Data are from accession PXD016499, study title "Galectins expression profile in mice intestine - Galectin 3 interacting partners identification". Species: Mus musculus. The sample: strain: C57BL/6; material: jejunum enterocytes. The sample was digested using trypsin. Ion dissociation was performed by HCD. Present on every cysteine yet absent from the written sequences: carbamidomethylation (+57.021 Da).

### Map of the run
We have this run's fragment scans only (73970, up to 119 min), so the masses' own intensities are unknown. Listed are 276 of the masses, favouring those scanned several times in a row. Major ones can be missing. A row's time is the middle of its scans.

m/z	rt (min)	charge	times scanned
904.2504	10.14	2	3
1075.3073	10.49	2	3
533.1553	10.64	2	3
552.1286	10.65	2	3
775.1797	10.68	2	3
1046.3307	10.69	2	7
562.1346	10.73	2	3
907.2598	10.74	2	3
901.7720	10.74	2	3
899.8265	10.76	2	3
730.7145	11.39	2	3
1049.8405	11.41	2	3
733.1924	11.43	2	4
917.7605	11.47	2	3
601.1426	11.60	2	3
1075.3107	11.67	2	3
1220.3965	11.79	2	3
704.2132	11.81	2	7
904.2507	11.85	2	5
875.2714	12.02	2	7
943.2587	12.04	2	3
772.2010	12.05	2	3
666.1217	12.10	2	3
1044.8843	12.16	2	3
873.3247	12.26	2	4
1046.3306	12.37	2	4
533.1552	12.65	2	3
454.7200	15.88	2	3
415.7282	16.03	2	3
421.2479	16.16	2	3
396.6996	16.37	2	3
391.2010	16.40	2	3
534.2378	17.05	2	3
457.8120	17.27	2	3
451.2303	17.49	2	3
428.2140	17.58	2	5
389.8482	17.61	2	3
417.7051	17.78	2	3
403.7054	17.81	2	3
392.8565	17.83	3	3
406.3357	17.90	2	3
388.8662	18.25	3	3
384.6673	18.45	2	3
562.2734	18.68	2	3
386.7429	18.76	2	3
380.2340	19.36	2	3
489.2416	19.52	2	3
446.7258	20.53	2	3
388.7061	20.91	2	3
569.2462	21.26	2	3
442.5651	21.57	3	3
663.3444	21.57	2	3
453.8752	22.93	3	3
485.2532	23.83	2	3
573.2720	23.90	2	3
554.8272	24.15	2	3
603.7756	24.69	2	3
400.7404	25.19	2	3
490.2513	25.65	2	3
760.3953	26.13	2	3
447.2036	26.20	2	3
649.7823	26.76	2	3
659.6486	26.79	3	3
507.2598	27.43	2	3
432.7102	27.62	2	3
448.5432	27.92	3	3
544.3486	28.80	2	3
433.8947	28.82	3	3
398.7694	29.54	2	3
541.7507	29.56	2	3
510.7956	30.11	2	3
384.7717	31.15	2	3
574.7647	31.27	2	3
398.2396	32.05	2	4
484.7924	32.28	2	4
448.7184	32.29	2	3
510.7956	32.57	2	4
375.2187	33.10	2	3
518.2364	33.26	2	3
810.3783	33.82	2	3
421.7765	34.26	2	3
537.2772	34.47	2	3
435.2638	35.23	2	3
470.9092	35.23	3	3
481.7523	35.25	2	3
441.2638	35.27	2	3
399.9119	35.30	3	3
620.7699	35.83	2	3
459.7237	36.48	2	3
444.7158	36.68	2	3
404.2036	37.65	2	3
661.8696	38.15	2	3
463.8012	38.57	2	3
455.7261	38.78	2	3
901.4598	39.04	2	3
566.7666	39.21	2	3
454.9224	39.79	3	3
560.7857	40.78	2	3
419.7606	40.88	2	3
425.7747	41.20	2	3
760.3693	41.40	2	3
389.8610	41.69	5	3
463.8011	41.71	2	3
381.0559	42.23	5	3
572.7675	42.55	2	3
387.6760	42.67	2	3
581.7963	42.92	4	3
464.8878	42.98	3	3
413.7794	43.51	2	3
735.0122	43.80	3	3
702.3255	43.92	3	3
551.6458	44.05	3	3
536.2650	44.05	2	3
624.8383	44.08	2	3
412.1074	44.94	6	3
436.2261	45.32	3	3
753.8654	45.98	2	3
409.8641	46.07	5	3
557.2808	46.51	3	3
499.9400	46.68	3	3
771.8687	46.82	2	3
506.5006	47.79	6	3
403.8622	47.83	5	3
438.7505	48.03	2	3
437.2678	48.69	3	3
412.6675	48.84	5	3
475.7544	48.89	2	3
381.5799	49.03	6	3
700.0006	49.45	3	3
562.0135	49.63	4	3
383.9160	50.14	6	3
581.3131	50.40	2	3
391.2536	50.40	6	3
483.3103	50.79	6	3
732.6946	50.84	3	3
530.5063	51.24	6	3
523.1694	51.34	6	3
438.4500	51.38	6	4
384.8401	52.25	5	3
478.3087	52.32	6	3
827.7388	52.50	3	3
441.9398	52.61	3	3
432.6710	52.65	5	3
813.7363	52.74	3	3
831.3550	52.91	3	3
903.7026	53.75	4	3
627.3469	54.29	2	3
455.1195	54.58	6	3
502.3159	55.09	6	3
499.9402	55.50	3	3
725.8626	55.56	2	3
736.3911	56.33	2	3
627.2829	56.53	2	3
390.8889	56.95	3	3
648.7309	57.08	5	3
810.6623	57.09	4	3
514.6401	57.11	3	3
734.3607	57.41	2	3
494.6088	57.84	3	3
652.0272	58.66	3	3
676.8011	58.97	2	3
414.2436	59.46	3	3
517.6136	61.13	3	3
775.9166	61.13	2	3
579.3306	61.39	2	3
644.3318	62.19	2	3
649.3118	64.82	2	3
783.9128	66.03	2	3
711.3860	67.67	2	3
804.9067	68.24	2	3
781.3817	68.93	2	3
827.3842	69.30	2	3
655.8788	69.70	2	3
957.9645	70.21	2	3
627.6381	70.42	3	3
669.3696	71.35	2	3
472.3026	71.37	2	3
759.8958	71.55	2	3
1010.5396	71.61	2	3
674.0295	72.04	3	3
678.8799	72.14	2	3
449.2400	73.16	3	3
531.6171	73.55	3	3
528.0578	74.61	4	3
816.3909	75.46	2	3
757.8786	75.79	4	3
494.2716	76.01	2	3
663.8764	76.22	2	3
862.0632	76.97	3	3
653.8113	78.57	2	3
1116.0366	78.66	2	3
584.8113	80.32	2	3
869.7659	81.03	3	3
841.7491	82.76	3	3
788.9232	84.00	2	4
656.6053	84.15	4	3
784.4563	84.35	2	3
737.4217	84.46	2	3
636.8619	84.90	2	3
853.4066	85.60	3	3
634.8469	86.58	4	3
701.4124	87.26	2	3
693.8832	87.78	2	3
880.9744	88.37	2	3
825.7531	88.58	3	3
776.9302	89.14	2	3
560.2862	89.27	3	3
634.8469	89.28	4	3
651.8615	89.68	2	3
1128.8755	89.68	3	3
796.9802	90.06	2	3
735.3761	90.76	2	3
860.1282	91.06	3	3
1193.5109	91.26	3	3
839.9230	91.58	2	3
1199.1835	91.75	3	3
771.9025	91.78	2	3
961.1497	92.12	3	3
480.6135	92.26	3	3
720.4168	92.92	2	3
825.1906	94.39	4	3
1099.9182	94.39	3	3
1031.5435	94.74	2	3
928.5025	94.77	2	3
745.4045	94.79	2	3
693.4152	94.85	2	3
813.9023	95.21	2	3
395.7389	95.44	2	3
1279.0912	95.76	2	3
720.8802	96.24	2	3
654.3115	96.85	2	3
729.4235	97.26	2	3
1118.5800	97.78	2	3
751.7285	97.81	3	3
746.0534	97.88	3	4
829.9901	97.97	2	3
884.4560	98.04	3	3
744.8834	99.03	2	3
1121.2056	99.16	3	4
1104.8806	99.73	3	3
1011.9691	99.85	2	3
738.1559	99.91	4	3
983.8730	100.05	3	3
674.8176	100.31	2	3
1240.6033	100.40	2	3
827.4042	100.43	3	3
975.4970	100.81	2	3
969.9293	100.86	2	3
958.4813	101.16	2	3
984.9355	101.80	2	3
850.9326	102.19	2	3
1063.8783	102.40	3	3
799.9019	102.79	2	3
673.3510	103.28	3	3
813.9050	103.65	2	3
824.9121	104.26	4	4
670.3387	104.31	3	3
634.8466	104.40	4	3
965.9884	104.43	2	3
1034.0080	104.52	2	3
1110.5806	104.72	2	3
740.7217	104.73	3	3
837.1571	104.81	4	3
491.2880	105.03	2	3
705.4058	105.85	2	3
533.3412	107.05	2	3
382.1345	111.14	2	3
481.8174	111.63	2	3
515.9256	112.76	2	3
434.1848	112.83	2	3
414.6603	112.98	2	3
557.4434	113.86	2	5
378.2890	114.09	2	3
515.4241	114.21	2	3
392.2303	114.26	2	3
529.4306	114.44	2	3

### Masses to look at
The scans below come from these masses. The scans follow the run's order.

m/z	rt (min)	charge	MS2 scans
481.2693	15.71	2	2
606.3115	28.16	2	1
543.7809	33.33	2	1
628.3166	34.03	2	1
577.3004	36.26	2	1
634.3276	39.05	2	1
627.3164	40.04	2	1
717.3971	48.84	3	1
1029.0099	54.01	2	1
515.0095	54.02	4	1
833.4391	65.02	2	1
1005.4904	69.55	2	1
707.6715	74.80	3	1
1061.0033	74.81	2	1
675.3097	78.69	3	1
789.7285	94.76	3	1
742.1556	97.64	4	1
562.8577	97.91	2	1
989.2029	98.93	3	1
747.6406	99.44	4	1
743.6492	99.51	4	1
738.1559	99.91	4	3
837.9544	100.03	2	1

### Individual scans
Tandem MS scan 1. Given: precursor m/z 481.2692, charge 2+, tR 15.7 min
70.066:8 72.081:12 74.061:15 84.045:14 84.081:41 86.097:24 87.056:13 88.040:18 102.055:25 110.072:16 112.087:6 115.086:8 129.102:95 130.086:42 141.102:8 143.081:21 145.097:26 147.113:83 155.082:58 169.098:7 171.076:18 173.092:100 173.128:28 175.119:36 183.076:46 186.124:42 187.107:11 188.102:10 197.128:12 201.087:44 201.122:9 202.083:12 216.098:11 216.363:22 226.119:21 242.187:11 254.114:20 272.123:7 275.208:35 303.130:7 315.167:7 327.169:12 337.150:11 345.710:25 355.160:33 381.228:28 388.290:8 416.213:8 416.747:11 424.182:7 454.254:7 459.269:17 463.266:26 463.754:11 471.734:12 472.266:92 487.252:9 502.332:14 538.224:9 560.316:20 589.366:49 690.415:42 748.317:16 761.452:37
Peak annotations:
ion	m/z
y(1) +K	147.113
y(2) +K	275.208
y(3) +L	388.290
y(4) +N	502.332
y(5) +S	589.366
y(6) +T	690.415
y(6)++	345.710
y(7) +A	761.452
y(7)++	381.228
y(8)++ +A	416.747
b(2) +EA	201.087
b(3) +A	272.123
y(1)-H2O	129.102
y(1)-NH3	130.086
b(2)-H2O	183.076
b(3)-H2O	254.114
b(4)-H2O	355.160
a(1)	102.055
a(2)	173.092
precursor-H2O++	472.266
internal-AA-CO	115.086
internal-AA	143.081
internal-SN	202.083
internal-LK	242.187
internal-TSN	303.130
internal-SNL	315.167
internal-TSNL	416.213
T immonium	74.061
E-H2O immonium	84.045
K-NH3 immonium	84.081
L/I immonium	86.097
N immonium	87.056
Suggested sequence: EAATSNLKK
Match confidence: confident, 99%

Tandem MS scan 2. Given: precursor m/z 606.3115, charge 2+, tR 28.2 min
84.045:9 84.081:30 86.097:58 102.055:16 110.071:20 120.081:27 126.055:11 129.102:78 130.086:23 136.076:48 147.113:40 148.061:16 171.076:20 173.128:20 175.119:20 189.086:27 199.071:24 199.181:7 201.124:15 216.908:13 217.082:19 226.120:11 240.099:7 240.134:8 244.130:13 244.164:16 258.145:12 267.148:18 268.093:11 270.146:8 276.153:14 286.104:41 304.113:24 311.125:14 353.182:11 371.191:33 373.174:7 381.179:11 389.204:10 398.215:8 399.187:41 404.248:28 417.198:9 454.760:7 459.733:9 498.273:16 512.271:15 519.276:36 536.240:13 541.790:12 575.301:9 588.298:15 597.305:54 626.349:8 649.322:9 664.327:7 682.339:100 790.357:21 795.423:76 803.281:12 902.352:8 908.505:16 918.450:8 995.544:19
Peak annotations:
ion	m/z
y(1) +K	147.113
y(2) +E	276.153
y(3) +K	404.248
y(4) +D	519.276
y(5) +Y	682.339
y(6) +L	795.423
y(6)++	398.215
y(7) +L	908.505
y(7)++	454.760
y(8) +S	995.544
y(8)++	498.273
y(9)++ +S	541.790
b(2) +ES	217.082
b(3) +S	304.113
b(4) +L	417.198
y(1)-H2O	129.102
y(1)-NH3	130.086
y(2)-H2O	258.145
y(5)-H2O	664.327
b(2)-H2O	199.071
b(3)-H2O	286.104
b(4)-H2O	399.187
b(5)-H2O	512.271
b(7)-H2O	790.357
b(8)-H2O	918.450
b(8)-H2O++	459.733
a(1)	102.055
a(2)	189.086
a(4)	389.204
precursor-H2O++	597.305
internal-SL-CO	173.128
internal-SL	201.124
internal-DK	244.130
internal-DKE	373.174
E-H2O immonium	84.045
K-NH3 immonium	84.081
L/I immonium	86.097
Y immonium	136.076
Suggested sequence: ESSLLYDKEK
Match confidence: confident, 99%

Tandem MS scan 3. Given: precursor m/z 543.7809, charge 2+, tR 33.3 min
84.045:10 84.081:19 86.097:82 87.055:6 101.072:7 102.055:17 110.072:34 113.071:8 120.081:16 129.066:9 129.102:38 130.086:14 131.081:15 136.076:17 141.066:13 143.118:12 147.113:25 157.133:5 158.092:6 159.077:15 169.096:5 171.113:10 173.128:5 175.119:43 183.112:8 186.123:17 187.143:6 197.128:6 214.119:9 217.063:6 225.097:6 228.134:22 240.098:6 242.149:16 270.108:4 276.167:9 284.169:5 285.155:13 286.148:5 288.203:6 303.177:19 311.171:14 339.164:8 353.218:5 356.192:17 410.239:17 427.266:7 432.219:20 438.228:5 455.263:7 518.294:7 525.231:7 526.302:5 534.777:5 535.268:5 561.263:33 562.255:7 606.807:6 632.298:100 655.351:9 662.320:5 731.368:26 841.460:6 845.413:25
Peak annotations:
ion	m/z
y(1) +R	175.119
y(3) +GA	303.177
y(4) +E	432.219
y(5) +E	561.263
y(6) +A	632.298
y(7) +V	731.368
y(8) +N	845.413
b(2) +AG	129.066
b(3) +L	242.149
b(4) +N	356.192
b(5) +V	455.263
b(6) +A	526.302
y(1)-NH3	158.092
y(3)-NH3	286.148
b(4)-NH3	339.164
a(2)	101.072
a(5)	427.266
precursor-H2O++	534.777
precursor-NH3++	535.268
internal-GL-CO	143.118
internal-GL	171.113
internal-NV-CO	186.123
internal-NV	214.119
internal-LN	228.134
internal-GLN	285.155
E-H2O immonium	84.045
L/I immonium	86.097
N immonium	87.055
E immonium	102.055
Suggested sequence: AGLNVAEEGAR
Match confidence: confident, 99%

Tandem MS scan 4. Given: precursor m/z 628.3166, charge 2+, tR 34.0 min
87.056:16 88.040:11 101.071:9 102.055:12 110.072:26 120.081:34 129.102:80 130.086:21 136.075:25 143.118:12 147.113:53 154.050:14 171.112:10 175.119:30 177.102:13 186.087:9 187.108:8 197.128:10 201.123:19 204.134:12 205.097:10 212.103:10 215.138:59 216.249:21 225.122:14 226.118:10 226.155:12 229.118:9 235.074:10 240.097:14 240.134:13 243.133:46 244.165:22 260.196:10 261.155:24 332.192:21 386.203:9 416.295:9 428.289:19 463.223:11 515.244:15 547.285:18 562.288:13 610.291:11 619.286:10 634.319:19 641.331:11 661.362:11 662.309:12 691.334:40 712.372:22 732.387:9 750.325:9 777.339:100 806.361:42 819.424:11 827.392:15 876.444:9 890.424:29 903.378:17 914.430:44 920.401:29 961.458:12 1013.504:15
Peak annotations:
ion	m/z
y(1) +K	147.113
y(5)	641.331
y(6) +A	712.372
y(7) +D	827.392
y(8) +S	914.430
y(9) +V	1013.504
b(2) +EL	243.133
y(1)-H2O	129.102
y(1)-NH3	130.086
b(2)-H2O	225.122
a(1)	102.055
a(2)	215.138
N immonium	87.056
D immonium	88.040
Q immonium	101.071
H immonium	110.072
Suggested sequence: ELVSDANQH[Oxidation]VK
Match confidence: leaning, 70%

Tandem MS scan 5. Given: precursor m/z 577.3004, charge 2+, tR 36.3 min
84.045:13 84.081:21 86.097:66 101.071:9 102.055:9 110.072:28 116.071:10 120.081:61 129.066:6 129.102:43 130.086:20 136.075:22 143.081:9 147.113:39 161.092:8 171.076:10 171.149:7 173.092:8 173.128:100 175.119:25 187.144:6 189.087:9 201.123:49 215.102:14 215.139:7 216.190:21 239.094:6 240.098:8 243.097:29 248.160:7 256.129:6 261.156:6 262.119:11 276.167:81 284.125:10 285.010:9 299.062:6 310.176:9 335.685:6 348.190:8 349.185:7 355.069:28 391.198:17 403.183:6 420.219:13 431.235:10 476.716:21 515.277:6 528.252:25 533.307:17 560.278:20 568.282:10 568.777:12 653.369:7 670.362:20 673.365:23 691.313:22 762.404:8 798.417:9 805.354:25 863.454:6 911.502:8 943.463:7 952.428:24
Peak annotations:
ion	m/z
y(1) +R	175.119
y(3) +SS	349.185
y(4) +A	420.219
y(5) +L	533.307
y(6) +H	670.362
y(6)++	335.685
y(7) +Q	798.417
y(8) +L	911.502
b(2) +[Delta:H(2)C(2)]-SE	243.097
y(7)-NH3++	391.198
a(2)	215.102
E-H2O immonium	84.045
L/I immonium	86.097
Q immonium	101.071
E immonium	102.055
H immonium	110.072
Suggested sequence: [Delta:H(2)C(2)]-SELQHLASSR
Match confidence: leaning, 70%

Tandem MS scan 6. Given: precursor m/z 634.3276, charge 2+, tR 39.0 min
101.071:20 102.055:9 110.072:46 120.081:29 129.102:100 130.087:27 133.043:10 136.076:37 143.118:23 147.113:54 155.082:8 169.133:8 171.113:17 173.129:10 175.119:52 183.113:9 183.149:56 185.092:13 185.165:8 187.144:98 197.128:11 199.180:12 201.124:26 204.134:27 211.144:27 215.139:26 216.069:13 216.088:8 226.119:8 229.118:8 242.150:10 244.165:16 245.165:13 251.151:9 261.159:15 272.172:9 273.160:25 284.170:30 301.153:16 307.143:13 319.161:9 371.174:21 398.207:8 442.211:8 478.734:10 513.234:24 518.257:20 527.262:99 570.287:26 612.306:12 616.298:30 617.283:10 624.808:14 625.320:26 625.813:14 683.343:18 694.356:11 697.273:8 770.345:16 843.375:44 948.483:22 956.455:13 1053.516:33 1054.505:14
Peak annotations:
ion	m/z
y(1) +K	147.113
y(2) +H	284.170
y(5) +GGD	513.234
y(6) +V	612.306
y(7) +A	683.343
y(8) +C	843.375
y(9) +L	956.455
y(9)++	478.734
y(10) +P	1053.516
y(10)++	527.262
b(2) +TL	215.139
y(1)-H2O	129.102
y(1)-NH3	130.087
y(10)-H2O++	518.257
b(2)-H2O	197.128
a(2)	187.144
precursor-H2O++	625.320
precursor-NH3++	625.813
internal-AV-CO	143.118
internal-AV	171.113
internal-LP-CO	183.149
internal-LP	211.144
internal-PLC	371.174
internal-PLCA	442.211
H immonium	110.072
C(cam) immonium	133.043
Suggested sequence: TLPLCAVGGDHK
Match confidence: confident, 99%

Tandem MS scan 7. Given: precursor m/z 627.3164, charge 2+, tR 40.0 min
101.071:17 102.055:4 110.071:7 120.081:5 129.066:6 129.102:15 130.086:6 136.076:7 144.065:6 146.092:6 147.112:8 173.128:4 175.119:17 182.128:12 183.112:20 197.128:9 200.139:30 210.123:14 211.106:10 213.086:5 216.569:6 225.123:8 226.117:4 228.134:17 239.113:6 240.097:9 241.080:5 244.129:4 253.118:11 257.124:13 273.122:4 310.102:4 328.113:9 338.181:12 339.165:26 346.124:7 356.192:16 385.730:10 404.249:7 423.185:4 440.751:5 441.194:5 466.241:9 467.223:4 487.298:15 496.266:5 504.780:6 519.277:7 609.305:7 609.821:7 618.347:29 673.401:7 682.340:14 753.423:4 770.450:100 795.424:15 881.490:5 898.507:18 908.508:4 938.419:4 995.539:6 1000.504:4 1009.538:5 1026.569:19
Compared with scan 2, this peptide measures about 42.01 Da heavier. Recurring here: that scan's y(1), y(3), y(4), y(5), y(6), y(7) and y(8). Shifted by that mass: that scan's b(3) to 346.124.
Peak annotations:
ion	m/z
y(1) +K	147.112
y(3) +KE	404.249
y(4) +D	519.277
y(5) +Y	682.340
y(6) +L	795.424
y(7) +L	908.508
y(8) +S	995.539
b(3) +[Acetyl]-ESS	346.124
y(1)-H2O	129.102
y(1)-NH3	130.086
b(2)-H2O	241.080
b(3)-H2O	328.113
b(4)-H2O	441.194
a(1)	144.065
E immonium	102.055
Y immonium	136.076
Suggested sequence: [Acetyl]-ESSLLYDKEK
Match confidence: leaning, 80%

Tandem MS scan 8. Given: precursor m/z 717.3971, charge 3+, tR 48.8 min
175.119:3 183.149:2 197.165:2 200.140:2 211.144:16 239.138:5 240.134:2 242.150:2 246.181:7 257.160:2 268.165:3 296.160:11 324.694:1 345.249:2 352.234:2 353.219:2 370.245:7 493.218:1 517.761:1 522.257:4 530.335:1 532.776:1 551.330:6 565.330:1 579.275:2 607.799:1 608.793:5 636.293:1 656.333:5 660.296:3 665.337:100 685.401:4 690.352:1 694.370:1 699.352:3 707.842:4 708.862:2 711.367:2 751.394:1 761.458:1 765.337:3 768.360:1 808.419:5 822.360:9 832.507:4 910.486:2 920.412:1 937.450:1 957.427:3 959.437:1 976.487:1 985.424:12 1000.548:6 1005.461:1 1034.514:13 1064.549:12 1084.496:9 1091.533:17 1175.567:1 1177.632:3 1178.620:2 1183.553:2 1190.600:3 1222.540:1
Peak annotations:
ion	m/z
y(9)	976.487
y(10) +D	1091.533
y(11) +V	1190.600
b(5)	551.330
b(6)++ +P	324.694
b(7) +L	761.458
b(8) +A	832.507
b(10)++ +KV	530.335
b(17)++	910.486
y(2)-H2O	200.140
Suggested sequence: RSPPIPLAKVDATEQTDLAK
Match confidence: fairly confident, 90%

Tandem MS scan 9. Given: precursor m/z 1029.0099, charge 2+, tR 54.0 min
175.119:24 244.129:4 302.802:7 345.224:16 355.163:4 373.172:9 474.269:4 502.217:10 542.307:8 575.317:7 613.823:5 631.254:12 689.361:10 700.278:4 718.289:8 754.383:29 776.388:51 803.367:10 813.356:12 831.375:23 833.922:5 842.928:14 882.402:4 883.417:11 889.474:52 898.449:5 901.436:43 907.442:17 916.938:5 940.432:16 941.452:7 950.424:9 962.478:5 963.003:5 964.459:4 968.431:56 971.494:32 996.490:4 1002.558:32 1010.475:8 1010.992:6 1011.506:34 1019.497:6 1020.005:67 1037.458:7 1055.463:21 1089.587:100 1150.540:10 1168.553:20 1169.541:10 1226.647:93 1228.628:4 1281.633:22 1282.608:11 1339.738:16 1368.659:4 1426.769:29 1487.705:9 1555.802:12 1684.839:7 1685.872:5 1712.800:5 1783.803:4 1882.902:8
Peak annotations:
ion	m/z
y(1) +R	175.119
y(3) +AV	345.224
y(4) +E	474.269
y(5) +T	575.317
y(6) +N	689.361
y(7) +S	776.388
y(8) +I	889.474
y(9) +I	1002.558
y(10) +S	1089.587
y(11) +H	1226.647
y(11)++	613.823
y(12) +L	1339.738
y(13) +S	1426.769
y(14) +E	1555.802
y(15) +E	1684.839
y(15)++	842.928
y(16)++ +E	907.442
y(17)++ +K	971.494
b(2) +DK	244.129
b(3) +E	373.172
b(4) +E	502.217
b(5) +E	631.254
b(6) +S	718.289
b(7) +L	831.375
b(8) +H	968.431
b(9) +S	1055.463
b(10) +I	1168.553
b(11) +I	1281.633
b(12) +S	1368.659
b(15) +NTE	1712.800
b(17) +AV	1882.902
y(15)-H2O++	833.922
y(16)-H2O++	898.449
y(17)-H2O++	962.478
b(3)-H2O	355.163
b(6)-H2O	700.278
b(7)-H2O	813.356
b(8)-H2O	950.424
b(9)-H2O	1037.458
b(10)-H2O	1150.540
b(16)-H2O++	883.417
a(8)	940.432
precursor-H2O++	1020.005
Suggested sequence: DKEEESLHSIISNTEAVR
Match confidence: confident, 99%

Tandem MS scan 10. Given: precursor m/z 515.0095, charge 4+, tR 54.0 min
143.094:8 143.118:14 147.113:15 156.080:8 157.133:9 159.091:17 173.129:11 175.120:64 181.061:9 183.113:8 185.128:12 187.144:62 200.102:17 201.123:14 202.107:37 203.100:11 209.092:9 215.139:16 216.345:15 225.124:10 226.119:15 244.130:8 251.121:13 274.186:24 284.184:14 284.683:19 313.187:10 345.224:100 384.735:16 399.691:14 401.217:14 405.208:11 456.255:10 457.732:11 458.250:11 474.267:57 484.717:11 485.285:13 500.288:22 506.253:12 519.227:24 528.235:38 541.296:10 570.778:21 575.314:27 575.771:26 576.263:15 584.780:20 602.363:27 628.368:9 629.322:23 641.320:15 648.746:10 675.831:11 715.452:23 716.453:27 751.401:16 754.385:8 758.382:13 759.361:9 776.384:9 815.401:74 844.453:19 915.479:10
The same neutral mass as scan 9, in a different charge state and at about the same time. The peaks in common include scan 9's b(2), y(1), y(3), y(4), y(5) and y(7).
Peak annotations:
ion	m/z
y(1) +R	175.120
y(2) +V	274.186
y(3) +A	345.224
y(4) +E	474.267
y(5) +T	575.314
y(7) +SN	776.384
b(2) +DK	244.130
b(8)++	484.717
b(9)++ +S	528.235
b(10)++ +I	584.780
b(11)++ +I	641.320
y(4)-H2O	456.255
y(7)-H2O	758.382
y(7)-NH3	759.361
b(2)-H2O	226.119
b(9)-H2O++	519.227
b(10)-H2O++	575.771
b(10)-NH3++	576.263
b(12)-H2O++	675.831
Suggested sequence: DKEEESLHSIISNTEAVR
Match confidence: confident, 99%

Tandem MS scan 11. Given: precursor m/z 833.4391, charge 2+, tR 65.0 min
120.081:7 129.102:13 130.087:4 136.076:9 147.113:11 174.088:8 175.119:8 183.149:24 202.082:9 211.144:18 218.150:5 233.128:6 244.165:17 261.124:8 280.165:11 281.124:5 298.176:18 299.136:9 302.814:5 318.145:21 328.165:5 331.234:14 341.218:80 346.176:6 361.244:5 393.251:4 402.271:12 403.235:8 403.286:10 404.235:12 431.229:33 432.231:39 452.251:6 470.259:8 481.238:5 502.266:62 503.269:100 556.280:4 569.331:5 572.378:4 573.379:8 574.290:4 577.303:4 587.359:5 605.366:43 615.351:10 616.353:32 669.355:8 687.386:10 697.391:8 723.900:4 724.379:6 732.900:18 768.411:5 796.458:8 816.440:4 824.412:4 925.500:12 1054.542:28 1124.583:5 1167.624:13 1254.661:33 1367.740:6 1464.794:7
Peak annotations:
ion	m/z
y(1) +K	147.113
y(2) +P	244.165
y(3) +P	341.218
y(4) +E	470.259
y(5) +V	569.331
y(6) +Q	697.391
y(7) +V	796.458
y(8) +E	925.500
y(9) +E	1054.542
y(10) +I	1167.624
y(11) +S	1254.661
y(12) +L	1367.740
y(13) +P	1464.794
y(13)++	732.900
b(2) +NS	202.082
b(3) +P	299.136
y(1)-H2O	129.102
y(1)-NH3	130.087
y(4)-H2O	452.251
y(13)-H2O++	723.900
b(3)-H2O	281.124
b(5)-H2O	481.238
a(2)	174.088
internal-SPL-H2O	280.165
internal-SPL	298.176
Suggested sequence: NSPLSIEEVQVEPPK
Match confidence: confident, 99%

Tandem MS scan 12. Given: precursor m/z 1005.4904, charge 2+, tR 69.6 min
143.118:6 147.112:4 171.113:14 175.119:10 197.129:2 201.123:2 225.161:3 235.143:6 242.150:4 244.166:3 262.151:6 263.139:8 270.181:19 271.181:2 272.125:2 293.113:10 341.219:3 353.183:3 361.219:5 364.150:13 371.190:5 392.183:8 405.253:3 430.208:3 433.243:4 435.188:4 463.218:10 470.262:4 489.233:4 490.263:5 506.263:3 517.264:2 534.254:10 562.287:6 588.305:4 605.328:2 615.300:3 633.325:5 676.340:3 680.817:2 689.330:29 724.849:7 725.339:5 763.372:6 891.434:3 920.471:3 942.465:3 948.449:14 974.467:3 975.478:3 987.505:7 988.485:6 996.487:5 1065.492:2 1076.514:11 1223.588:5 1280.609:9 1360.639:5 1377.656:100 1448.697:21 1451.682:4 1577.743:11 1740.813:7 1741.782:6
Peak annotations:
ion	m/z
y(1) +R	175.119
y(2) +S	262.151
y(3) +V	361.219
y(4) +E	490.263
y(5) +W	676.340
y(6) +S	763.372
y(7) +Q	891.434
y(8) +G	948.449
y(9) +Q	1076.514
y(10) +F	1223.588
y(11) +G	1280.609
y(12) +P	1377.656
y(12)++	689.330
y(13) +A	1448.697
y(13)++	724.849
y(14) +E	1577.743
y(15) +Y	1740.813
b(2) +AV	171.113
b(3) +V	270.181
b(4) +Y	433.243
b(5) +E	562.287
b(6) +A	633.325
y(12)-NH3	1360.639
y(12)-NH3++	680.817
a(2)	143.118
a(4)	405.253
a(6)	605.328
precursor-H2O++	996.487
internal-VY-CO	235.143
internal-VY	263.139
internal-YE	293.113
internal-YEA	364.150
internal-VYE	392.183
internal-PGFQ	430.208
internal-VYEA	463.218
Suggested sequence: AVVYEAPGFQGQSWEVSR
Match confidence: confident, 99%

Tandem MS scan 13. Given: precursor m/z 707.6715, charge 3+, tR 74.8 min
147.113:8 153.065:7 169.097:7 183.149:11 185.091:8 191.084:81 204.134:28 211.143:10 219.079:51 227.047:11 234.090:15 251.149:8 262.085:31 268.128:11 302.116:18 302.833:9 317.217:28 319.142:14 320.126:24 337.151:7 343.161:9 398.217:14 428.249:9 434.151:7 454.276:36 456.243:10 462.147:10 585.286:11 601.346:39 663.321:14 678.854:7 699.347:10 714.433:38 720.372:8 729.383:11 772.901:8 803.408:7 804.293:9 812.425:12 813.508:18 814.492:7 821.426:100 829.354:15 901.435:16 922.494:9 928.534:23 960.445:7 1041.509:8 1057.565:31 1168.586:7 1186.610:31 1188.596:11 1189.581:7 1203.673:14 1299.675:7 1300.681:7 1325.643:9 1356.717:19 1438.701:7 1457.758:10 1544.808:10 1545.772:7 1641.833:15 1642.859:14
Peak annotations:
ion	m/z
y(1) +K	147.113
y(2) +G	204.134
y(3) +I	317.217
y(4) +H	454.276
y(5) +F	601.346
y(6) +L	714.433
y(7) +V	813.508
y(8) +D	928.534
y(9) +E	1057.565
y(10) +E	1186.610
y(11) +L	1299.675
y(12) +G	1356.717
y(12)++	678.854
y(13) +T	1457.758
y(13)++	729.383
y(14) +S	1544.808
y(14)++	772.901
y(15) +P	1641.833
y(15)++	821.426
y(16)++ +C	901.435
b(2) +SM	219.079
b(3) +T	320.126
y(10)-H2O	1168.586
y(10)-NH3++	585.286
y(13)-H2O++	720.372
y(15)-H2O++	812.425
b(3)-H2O	302.116
b(4)-H2O	462.147
b(8)-H2O	804.293
a(2)	191.084
internal-PS	185.091
internal-TC-CO	234.090
internal-HI	251.149
internal-TC	262.085
internal-PSTG	343.161
internal-LFH	398.217
internal-PSTGL	456.243
y(11) 13C	1300.681
Suggested sequence: SMTCPSTGLEEDVLFHIGK
Match confidence: confident, 99%

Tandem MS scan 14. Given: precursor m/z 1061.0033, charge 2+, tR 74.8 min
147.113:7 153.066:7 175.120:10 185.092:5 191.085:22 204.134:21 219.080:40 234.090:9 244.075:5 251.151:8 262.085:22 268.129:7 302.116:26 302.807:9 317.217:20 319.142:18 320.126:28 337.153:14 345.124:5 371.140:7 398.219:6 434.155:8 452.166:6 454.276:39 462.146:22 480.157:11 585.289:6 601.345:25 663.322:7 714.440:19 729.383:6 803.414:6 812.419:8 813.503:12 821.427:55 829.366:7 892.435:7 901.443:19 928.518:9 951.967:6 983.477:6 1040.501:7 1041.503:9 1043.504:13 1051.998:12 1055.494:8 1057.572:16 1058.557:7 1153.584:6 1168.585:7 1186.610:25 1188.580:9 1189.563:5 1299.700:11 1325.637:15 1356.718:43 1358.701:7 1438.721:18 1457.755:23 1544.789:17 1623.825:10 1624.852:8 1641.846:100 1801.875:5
Same neutral mass as scan 13, in a different charge state and at about the same time. The peaks in common include scan 13's y(11), y(12), y(13), y(13)++, y(14), y(15), y(15)++ and y(16)++.
Peak annotations:
ion	m/z
y(1) +K	147.113
y(2) +G	204.134
y(3) +I	317.217
y(4) +H	454.276
y(5) +F	601.345
y(7) +VL	813.503
y(8) +D	928.518
y(9) +E	1057.572
y(10) +E	1186.610
y(11) +L	1299.700
y(12) +G	1356.718
y(13) +T	1457.755
y(13)++	729.383
y(14) +S	1544.789
y(15) +P	1641.846
y(15)++	821.427
y(16) +C	1801.875
y(16)++	901.443
y(17)++ +T	951.967
b(2) +SM	219.080
b(3) +T	320.126
b(4) +C	480.157
y(10)-H2O	1168.585
y(10)-NH3++	585.289
y(15)-H2O	1623.825
y(15)-H2O++	812.419
y(16)-H2O++	892.435
b(3)-H2O	302.116
b(4)-H2O	462.146
a(2)	191.085
a(4)	452.166
precursor-H2O++	1051.998
internal-PS	185.092
internal-TC-CO	234.090
internal-TC-H2O	244.075
internal-HI	251.151
internal-TC	262.085
internal-CPS	345.124
internal-LFH	398.219
Suggested sequence: SMTCPSTGLEEDVLFHIGK
Match confidence: confident, 99%

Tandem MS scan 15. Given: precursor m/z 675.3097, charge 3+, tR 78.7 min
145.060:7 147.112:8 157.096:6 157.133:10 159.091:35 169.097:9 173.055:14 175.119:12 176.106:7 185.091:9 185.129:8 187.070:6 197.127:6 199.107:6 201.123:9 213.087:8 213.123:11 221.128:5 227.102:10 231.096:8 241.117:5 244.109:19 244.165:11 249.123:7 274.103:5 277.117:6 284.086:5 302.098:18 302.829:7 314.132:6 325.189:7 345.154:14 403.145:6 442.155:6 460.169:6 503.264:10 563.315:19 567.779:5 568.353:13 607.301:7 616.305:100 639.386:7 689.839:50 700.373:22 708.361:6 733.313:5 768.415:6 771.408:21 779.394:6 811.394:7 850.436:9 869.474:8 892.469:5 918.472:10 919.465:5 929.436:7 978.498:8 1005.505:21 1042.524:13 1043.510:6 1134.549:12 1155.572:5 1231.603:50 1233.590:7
Peak annotations:
ion	m/z
y(1) +R	175.119
y(5)	563.315
y(6) +H	700.373
y(7) +A	771.408
y(8) +F	918.472
y(9) +S	1005.505
y(10) +E	1134.549
y(10)++	567.779
y(11) +P	1231.603
y(11)++	616.305
y(12)++ +F	689.839
y(14)++ +GW	811.394
b(2) +DG	173.055
b(3) +E	302.098
b(4) +T	403.145
b(5) +G	460.169
y(11)-H2O++	607.301
b(3)-H2O	284.086
b(5)-H2O	442.155
a(2)	145.060
a(3)	274.103
internal-GE	187.070
internal-PE-CO	199.107
internal-SI	201.123
internal-ET-H2O	213.087
internal-PE	227.102
internal-ET	231.096
internal-GW	244.109
internal-PES	314.132
internal-TGW	345.154
W immonium	159.091
Suggested sequence: DGETGWFPESFAHSITSR
Match confidence: confident, 99%

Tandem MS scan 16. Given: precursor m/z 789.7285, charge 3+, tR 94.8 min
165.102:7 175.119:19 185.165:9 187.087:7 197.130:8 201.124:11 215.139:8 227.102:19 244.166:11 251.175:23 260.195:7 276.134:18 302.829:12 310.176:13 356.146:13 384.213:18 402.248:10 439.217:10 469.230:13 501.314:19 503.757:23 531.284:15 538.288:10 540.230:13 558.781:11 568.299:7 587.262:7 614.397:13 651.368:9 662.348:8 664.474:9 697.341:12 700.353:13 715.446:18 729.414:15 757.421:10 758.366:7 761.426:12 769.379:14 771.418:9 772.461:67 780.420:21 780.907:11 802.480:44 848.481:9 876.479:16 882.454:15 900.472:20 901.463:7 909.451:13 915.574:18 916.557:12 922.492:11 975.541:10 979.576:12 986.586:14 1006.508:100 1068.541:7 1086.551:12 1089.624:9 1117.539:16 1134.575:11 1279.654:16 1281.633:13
Peak annotations:
ion	m/z
y(2) +YK	310.176
y(3) +E	439.217
y(4) +V	538.288
y(5) +L	651.368
y(6) +E	780.420
y(7) +E	909.451
y(8) +P	1006.508
y(8)++	503.757
y(9) +Q	1134.575
y(10) +F	1281.633
b(5)	587.262
b(6) +I	700.353
b(8) +SL	900.472
b(9) +W	1086.551
y(9)-NH3	1117.539
y(9)-H2O++	558.781
b(7)-H2O	769.379
b(8)-H2O	882.454
b(9)-H2O	1068.541
internal-PEE	356.146
internal-PEEL	469.230
internal-PEELV	568.299
internal-PEELVE	697.341
Suggested sequence: [Acetyl]-SAEKEISLWFQPEELVEYK
Match confidence: leaning, 75%

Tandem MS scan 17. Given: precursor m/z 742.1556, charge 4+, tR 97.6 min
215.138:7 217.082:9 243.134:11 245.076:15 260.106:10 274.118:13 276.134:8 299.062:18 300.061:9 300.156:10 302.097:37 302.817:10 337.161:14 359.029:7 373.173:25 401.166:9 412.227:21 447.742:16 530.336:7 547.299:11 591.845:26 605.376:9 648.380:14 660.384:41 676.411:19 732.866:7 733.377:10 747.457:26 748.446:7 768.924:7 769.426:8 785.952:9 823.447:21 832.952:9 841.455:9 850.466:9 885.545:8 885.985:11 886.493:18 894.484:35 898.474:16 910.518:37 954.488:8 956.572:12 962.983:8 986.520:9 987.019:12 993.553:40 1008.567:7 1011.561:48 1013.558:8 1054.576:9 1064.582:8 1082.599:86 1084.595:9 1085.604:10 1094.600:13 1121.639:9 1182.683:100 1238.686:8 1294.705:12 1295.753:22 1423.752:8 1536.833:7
Peak annotations:
ion	m/z
y(4)	530.336
y(7) +ELL	885.545
y(8) +A	956.572
y(10) +PE	1182.683
y(10)++	591.845
y(11) +L	1295.753
y(11)++	648.380
y(14)++ +AGF	785.952
y(15)++ +E	850.466
y(16)++ +A	885.985
y(17)++ +W[Oxidation]	987.019
y(20)+++ +YAV	769.426
b(4)	337.161
b(6) +PI	547.299
b(7) +L	660.384
b(8) +Y	823.447
b(8)++	412.227
b(9) +A	894.484
b(9)++	447.742
b(10) +V	993.553
y(15)-H2O++	841.455
internal-EL-CO	215.138
internal-EL	243.134
internal-W[Oxidation]A	274.118
internal-AGF	276.134
y(16)++ 13C	886.493
Suggested sequence: GHAAPILYAVW[Oxidation]AEAGFLPEAELLNLRK
Match confidence: fairly confident, 90%

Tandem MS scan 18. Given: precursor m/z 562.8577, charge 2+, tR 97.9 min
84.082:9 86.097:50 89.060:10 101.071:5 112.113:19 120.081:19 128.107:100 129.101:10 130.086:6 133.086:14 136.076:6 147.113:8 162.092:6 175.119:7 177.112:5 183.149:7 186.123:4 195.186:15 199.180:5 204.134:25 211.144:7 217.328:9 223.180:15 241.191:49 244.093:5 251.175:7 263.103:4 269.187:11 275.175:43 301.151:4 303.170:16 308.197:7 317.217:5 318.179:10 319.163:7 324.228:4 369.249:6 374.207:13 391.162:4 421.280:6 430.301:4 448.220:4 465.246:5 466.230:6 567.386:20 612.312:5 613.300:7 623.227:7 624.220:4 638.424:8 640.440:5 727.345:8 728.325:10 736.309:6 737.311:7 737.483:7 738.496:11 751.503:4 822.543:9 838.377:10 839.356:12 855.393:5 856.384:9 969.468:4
Peak annotations:
ion	m/z
y(1) +K	147.113
y(5)	567.386
y(6) +A	638.424
y(7) +I	751.503
y(8) +A	822.543
b(2) +[Delta:H(2)C(2)]-YL	303.170
b(3) +A	374.207
y(1)-H2O	129.101
y(1)-NH3	130.086
a(1)	162.092
a(2)	275.175
internal-PPI	308.197
internal-PII	324.228
internal-LAIA	369.249
internal-PPII	421.280
K-NH3 immonium	84.082
L/I immonium	86.097
Y immonium	136.076
Suggested sequence: [Delta:H(2)C(2)]-YLAIAPPIIK
Match confidence: leaning, 70%

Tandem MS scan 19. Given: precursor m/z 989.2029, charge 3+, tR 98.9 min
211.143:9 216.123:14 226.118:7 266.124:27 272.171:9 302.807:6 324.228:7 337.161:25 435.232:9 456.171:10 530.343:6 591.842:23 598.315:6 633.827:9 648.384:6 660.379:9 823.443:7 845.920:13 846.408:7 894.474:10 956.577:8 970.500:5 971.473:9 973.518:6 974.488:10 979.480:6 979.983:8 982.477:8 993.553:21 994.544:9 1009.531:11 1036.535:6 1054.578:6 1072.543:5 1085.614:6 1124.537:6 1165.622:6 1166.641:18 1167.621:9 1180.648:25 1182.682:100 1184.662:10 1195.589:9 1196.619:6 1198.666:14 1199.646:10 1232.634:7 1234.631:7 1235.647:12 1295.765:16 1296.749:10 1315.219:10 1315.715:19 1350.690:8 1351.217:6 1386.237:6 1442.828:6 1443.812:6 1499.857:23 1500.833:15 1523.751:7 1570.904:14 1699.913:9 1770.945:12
Same neutral mass as scan 17, in a different charge state. Recurring here: scan 17's b(9), b(10), y(4), y(8), y(10), y(10)++, y(11) and y(11)++.
Peak annotations:
ion	m/z
y(4)	530.343
y(8)	956.577
y(9) +E	1085.614
y(10) +P	1182.682
y(10)++	591.842
y(11) +L	1295.765
y(11)++	648.384
y(12) +F	1442.828
y(13) +G	1499.857
y(14) +A	1570.904
y(15) +E	1699.913
y(16) +A	1770.945
y(23)++	1315.219
y(25)++ +AA	1386.237
b(3) +GHA	266.124
b(4) +A	337.161
b(7) +PIL	660.379
b(8) +Y	823.443
b(9) +A	894.474
b(10) +V	993.553
b(11)++ +W[Oxidation]	598.315
b(12)++ +A	633.827
b(15) +EAG	1523.751
internal-PI	211.143
internal-PIL	324.228
y(23)++ 13C	1315.715
Suggested sequence: GHAAPILYAVW[Oxidation]AEAGFLPEAELLNLRK
Match confidence: leaning, 75%

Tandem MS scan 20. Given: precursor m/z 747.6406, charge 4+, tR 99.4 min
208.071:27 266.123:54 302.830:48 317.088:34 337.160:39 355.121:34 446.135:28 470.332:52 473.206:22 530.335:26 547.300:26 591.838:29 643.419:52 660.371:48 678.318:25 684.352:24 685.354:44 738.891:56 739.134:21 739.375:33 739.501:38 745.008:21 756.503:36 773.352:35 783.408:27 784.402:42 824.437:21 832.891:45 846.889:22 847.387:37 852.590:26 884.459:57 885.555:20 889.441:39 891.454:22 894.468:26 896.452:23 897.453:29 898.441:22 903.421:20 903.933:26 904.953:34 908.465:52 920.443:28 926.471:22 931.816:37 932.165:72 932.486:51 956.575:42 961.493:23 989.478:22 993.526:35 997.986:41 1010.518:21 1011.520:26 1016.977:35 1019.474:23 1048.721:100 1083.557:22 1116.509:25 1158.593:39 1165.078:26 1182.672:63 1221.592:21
Against scan 17, this peptide measures about 21.94 Da heavier. Recurring here: that scan's b(6), b(7), b(9), y(4), y(7), y(8), y(10) and y(10)++. Moved by the same mass, divided by the ion's charge: that scan's y(17)++ to 997.986.
Peak annotations:
ion	m/z
y(4)	530.335
y(5) +L	643.419
y(6) +L	756.503
y(7) +E	885.555
y(8) +A	956.575
y(10) +PE	1182.672
y(10)++	591.838
y(16)++	904.953
y(17)++ +W	997.986
y(23)+++	884.459
y(25)+++ +AA	931.816
b(3) +GHA	266.123
b(4) +A	337.160
b(6) +PI	547.300
b(7) +L	660.371
b(9) +YA	894.468
b(10) +V	993.526
b(15)++	773.352
b(16)++ +F	846.889
b(17)++ +L	903.421
b(21)++	1116.509
y(16)-NH3++	896.452
y(17)-NH3++	989.478
b(16)++ 13C	847.387
Suggested sequence: GHAAPILYAVWAEAGFLPEAELLNLRK with a calcium ion in place of two protons (+37.947 Da) (unlocalised)
Match confidence: fairly confident, 90%

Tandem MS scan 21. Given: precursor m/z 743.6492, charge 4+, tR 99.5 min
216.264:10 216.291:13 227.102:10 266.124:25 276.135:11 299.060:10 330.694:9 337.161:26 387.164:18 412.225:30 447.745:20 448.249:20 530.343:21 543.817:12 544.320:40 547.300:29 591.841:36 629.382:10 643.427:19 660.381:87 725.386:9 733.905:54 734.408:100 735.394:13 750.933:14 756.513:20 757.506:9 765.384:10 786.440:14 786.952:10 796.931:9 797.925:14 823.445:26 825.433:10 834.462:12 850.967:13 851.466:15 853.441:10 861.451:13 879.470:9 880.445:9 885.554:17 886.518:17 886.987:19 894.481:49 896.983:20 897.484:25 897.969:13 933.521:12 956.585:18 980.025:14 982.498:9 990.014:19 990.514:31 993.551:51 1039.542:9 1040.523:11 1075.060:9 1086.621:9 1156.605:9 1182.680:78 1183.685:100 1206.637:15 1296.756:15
Against scan 17, this peptide measures about 5.97 Da heavier. The peaks in common include scan 17's b(9), b(9)++, b(10), y(4), y(7), y(8), y(10) and y(10)++. Moved by the same mass, divided by the ion's charge: that scan's y(17)++ to 990.014.
Peak annotations:
ion	m/z
y(4)	530.343
y(5) +L	643.427
y(6) +L	756.513
y(7) +E	885.554
y(8) +A	956.585
y(10) +PE	1182.680
y(10)++	591.841
y(15)++	861.451
y(16)++ +A	896.983
y(17)++ +W	990.014
y(18)++ +V	1039.542
y(19)++ +A	1075.060
y(20)++ +Y	1156.605
b(3) +GHA	266.124
b(4) +A	337.161
b(6) +PI	547.300
b(7) +L	660.381
b(7)++	330.694
b(8) +Y	823.445
b(8)++	412.225
b(9) +A	894.481
b(9)++	447.745
b(10) +V	993.551
b(15)++	765.384
internal-PE	227.102
internal-AGF	276.135
b(9)++ 13C	448.249
y(16)++ 13C	897.484
y(17)++ 13C	990.514
y(10) 13C	1183.685
Suggested sequence: GHAAPILYAVWAEAGFLPEAELLNLRK, carrying a sodium ion in place of a proton (+21.982 Da) at an undetermined site
Match confidence: fairly confident, 90%

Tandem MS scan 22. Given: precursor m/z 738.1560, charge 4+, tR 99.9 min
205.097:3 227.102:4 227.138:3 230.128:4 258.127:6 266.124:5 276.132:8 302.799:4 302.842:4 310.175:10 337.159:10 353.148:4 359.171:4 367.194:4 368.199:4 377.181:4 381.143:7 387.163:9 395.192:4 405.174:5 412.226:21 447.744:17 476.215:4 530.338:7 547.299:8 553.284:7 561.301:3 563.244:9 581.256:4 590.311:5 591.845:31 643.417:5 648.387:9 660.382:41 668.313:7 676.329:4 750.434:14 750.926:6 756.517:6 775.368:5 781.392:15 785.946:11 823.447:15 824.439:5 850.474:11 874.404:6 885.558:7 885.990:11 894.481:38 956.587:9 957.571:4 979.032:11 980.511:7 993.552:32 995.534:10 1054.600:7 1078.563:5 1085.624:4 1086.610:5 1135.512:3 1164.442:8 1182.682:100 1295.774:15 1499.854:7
Relative to scan 17, this peptide measures about 16.00 Da lighter. Shared peaks include scan 17's y(8), y(10), y(10)++, y(11), y(11)++, y(14)++, y(15)++ and y(16)++. Moved by the same mass, divided by the ion's charge: that scan's y(17)++ to 979.032.
Peak annotations:
ion	m/z
y(4)	530.338
y(5) +L	643.417
y(6) +L	756.517
y(7) +E	885.558
y(8) +A	956.587
y(9) +E	1085.624
y(10) +P	1182.682
y(10)++	591.845
y(11) +L	1295.774
y(11)++	648.387
y(13) +GF	1499.854
y(13)++	750.434
y(14)++ +A	785.946
y(15)++ +E	850.474
y(16)++ +A	885.990
y(17)++ +W	979.032
b(3) +GHA	266.124
b(4) +A	337.159
b(6) +PI	547.299
b(7) +L	660.382
b(8) +Y	823.447
b(8)++	412.226
b(9) +A	894.481
b(9)++	447.744
b(10) +V	993.552
b(11)++ +W	590.311
internal-GF	205.097
internal-PE	227.102
internal-AGF	276.132
internal-WAE	387.163
internal-EAGF	405.174
Suggested sequence: GHAAPILYAVWAEAGFLPEAELLNLRK
Match confidence: confident, 99%

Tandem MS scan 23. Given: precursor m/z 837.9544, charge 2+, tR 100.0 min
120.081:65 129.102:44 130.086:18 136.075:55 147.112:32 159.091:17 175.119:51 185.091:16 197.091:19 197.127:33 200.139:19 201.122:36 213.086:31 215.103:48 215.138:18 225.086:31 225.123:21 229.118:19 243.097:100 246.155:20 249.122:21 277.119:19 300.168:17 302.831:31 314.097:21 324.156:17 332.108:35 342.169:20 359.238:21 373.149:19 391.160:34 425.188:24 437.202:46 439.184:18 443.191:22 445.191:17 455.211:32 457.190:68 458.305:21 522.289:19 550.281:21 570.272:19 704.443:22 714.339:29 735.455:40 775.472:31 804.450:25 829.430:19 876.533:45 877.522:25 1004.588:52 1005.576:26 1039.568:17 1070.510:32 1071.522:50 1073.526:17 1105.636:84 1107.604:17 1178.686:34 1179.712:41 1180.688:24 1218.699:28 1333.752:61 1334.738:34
Peak annotations:
ion	m/z
y(1) +R	175.119
y(2) +A	246.155
y(3) +I	359.238
y(4) +V	458.305
y(6) +FV	704.443
y(7) +A	775.472
y(8) +T	876.533
y(9) +Q	1004.588
y(10) +T	1105.636
y(11) +L	1218.699
y(12) +D	1333.752
b(2) +[Acetyl]-EA	243.097
b(3) +V	342.169
b(4) +D	457.190
b(5) +L	570.272
b(2)-H2O	225.086
b(3)-H2O	324.156
b(4)-H2O	439.184
a(2)	215.103
precursor-NH3++	829.430
internal-LT-H2O	197.127
internal-DL-CO	201.122
internal-LT	215.138
internal-DL	229.118
F immonium	120.081
Suggested sequence: [Acetyl]-EAVDLTQTAFVVIAR
Match confidence: leaning, 70%

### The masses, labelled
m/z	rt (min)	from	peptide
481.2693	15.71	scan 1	EAATSNLKK
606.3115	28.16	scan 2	ESSLLYDKEK
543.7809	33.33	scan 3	AGLNVAEEGAR
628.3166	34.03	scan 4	ELVSDANQH[Oxidation]VK (uncertain)
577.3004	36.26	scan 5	[Delta:H(2)C(2)]-SELQHLASSR (uncertain)
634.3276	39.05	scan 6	TLPLCAVGGDHK
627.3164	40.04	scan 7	[Acetyl]-ESSLLYDKEK (uncertain)
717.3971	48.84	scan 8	RSPPIPLAKVDATEQTDLAK
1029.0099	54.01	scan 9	DKEEESLHSIISNTEAVR
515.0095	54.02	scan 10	DKEEESLHSIISNTEAVR
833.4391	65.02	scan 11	NSPLSIEEVQVEPPK
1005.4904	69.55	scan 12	AVVYEAPGFQGQSWEVSR
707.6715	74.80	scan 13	SMTCPSTGLEEDVLFHIGK
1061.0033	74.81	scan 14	SMTCPSTGLEEDVLFHIGK
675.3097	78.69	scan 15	DGETGWFPESFAHSITSR
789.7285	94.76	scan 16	[Acetyl]-SAEKEISLWFQPEELVEYK (uncertain)
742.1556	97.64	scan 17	GHAAPILYAVW[Oxidation]AEAGFLPEAELLNLRK
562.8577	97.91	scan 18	[Delta:H(2)C(2)]-YLAIAPPIIK (uncertain)
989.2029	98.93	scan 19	GHAAPILYAVW[Oxidation]AEAGFLPEAELLNLRK (uncertain)
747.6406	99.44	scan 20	GHAAPILYAVWAEAGFLPEAELLNLRK, carrying a calcium ion in place of two protons (+37.947 Da) at an undetermined site
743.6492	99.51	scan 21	GHAAPILYAVWAEAGFLPEAELLNLRK with a sodium ion in place of a proton (+21.982 Da); the site is not settled
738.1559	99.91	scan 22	GHAAPILYAVWAEAGFLPEAELLNLRK
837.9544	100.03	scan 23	[Acetyl]-EAVDLTQTAFVVIAR (uncertain)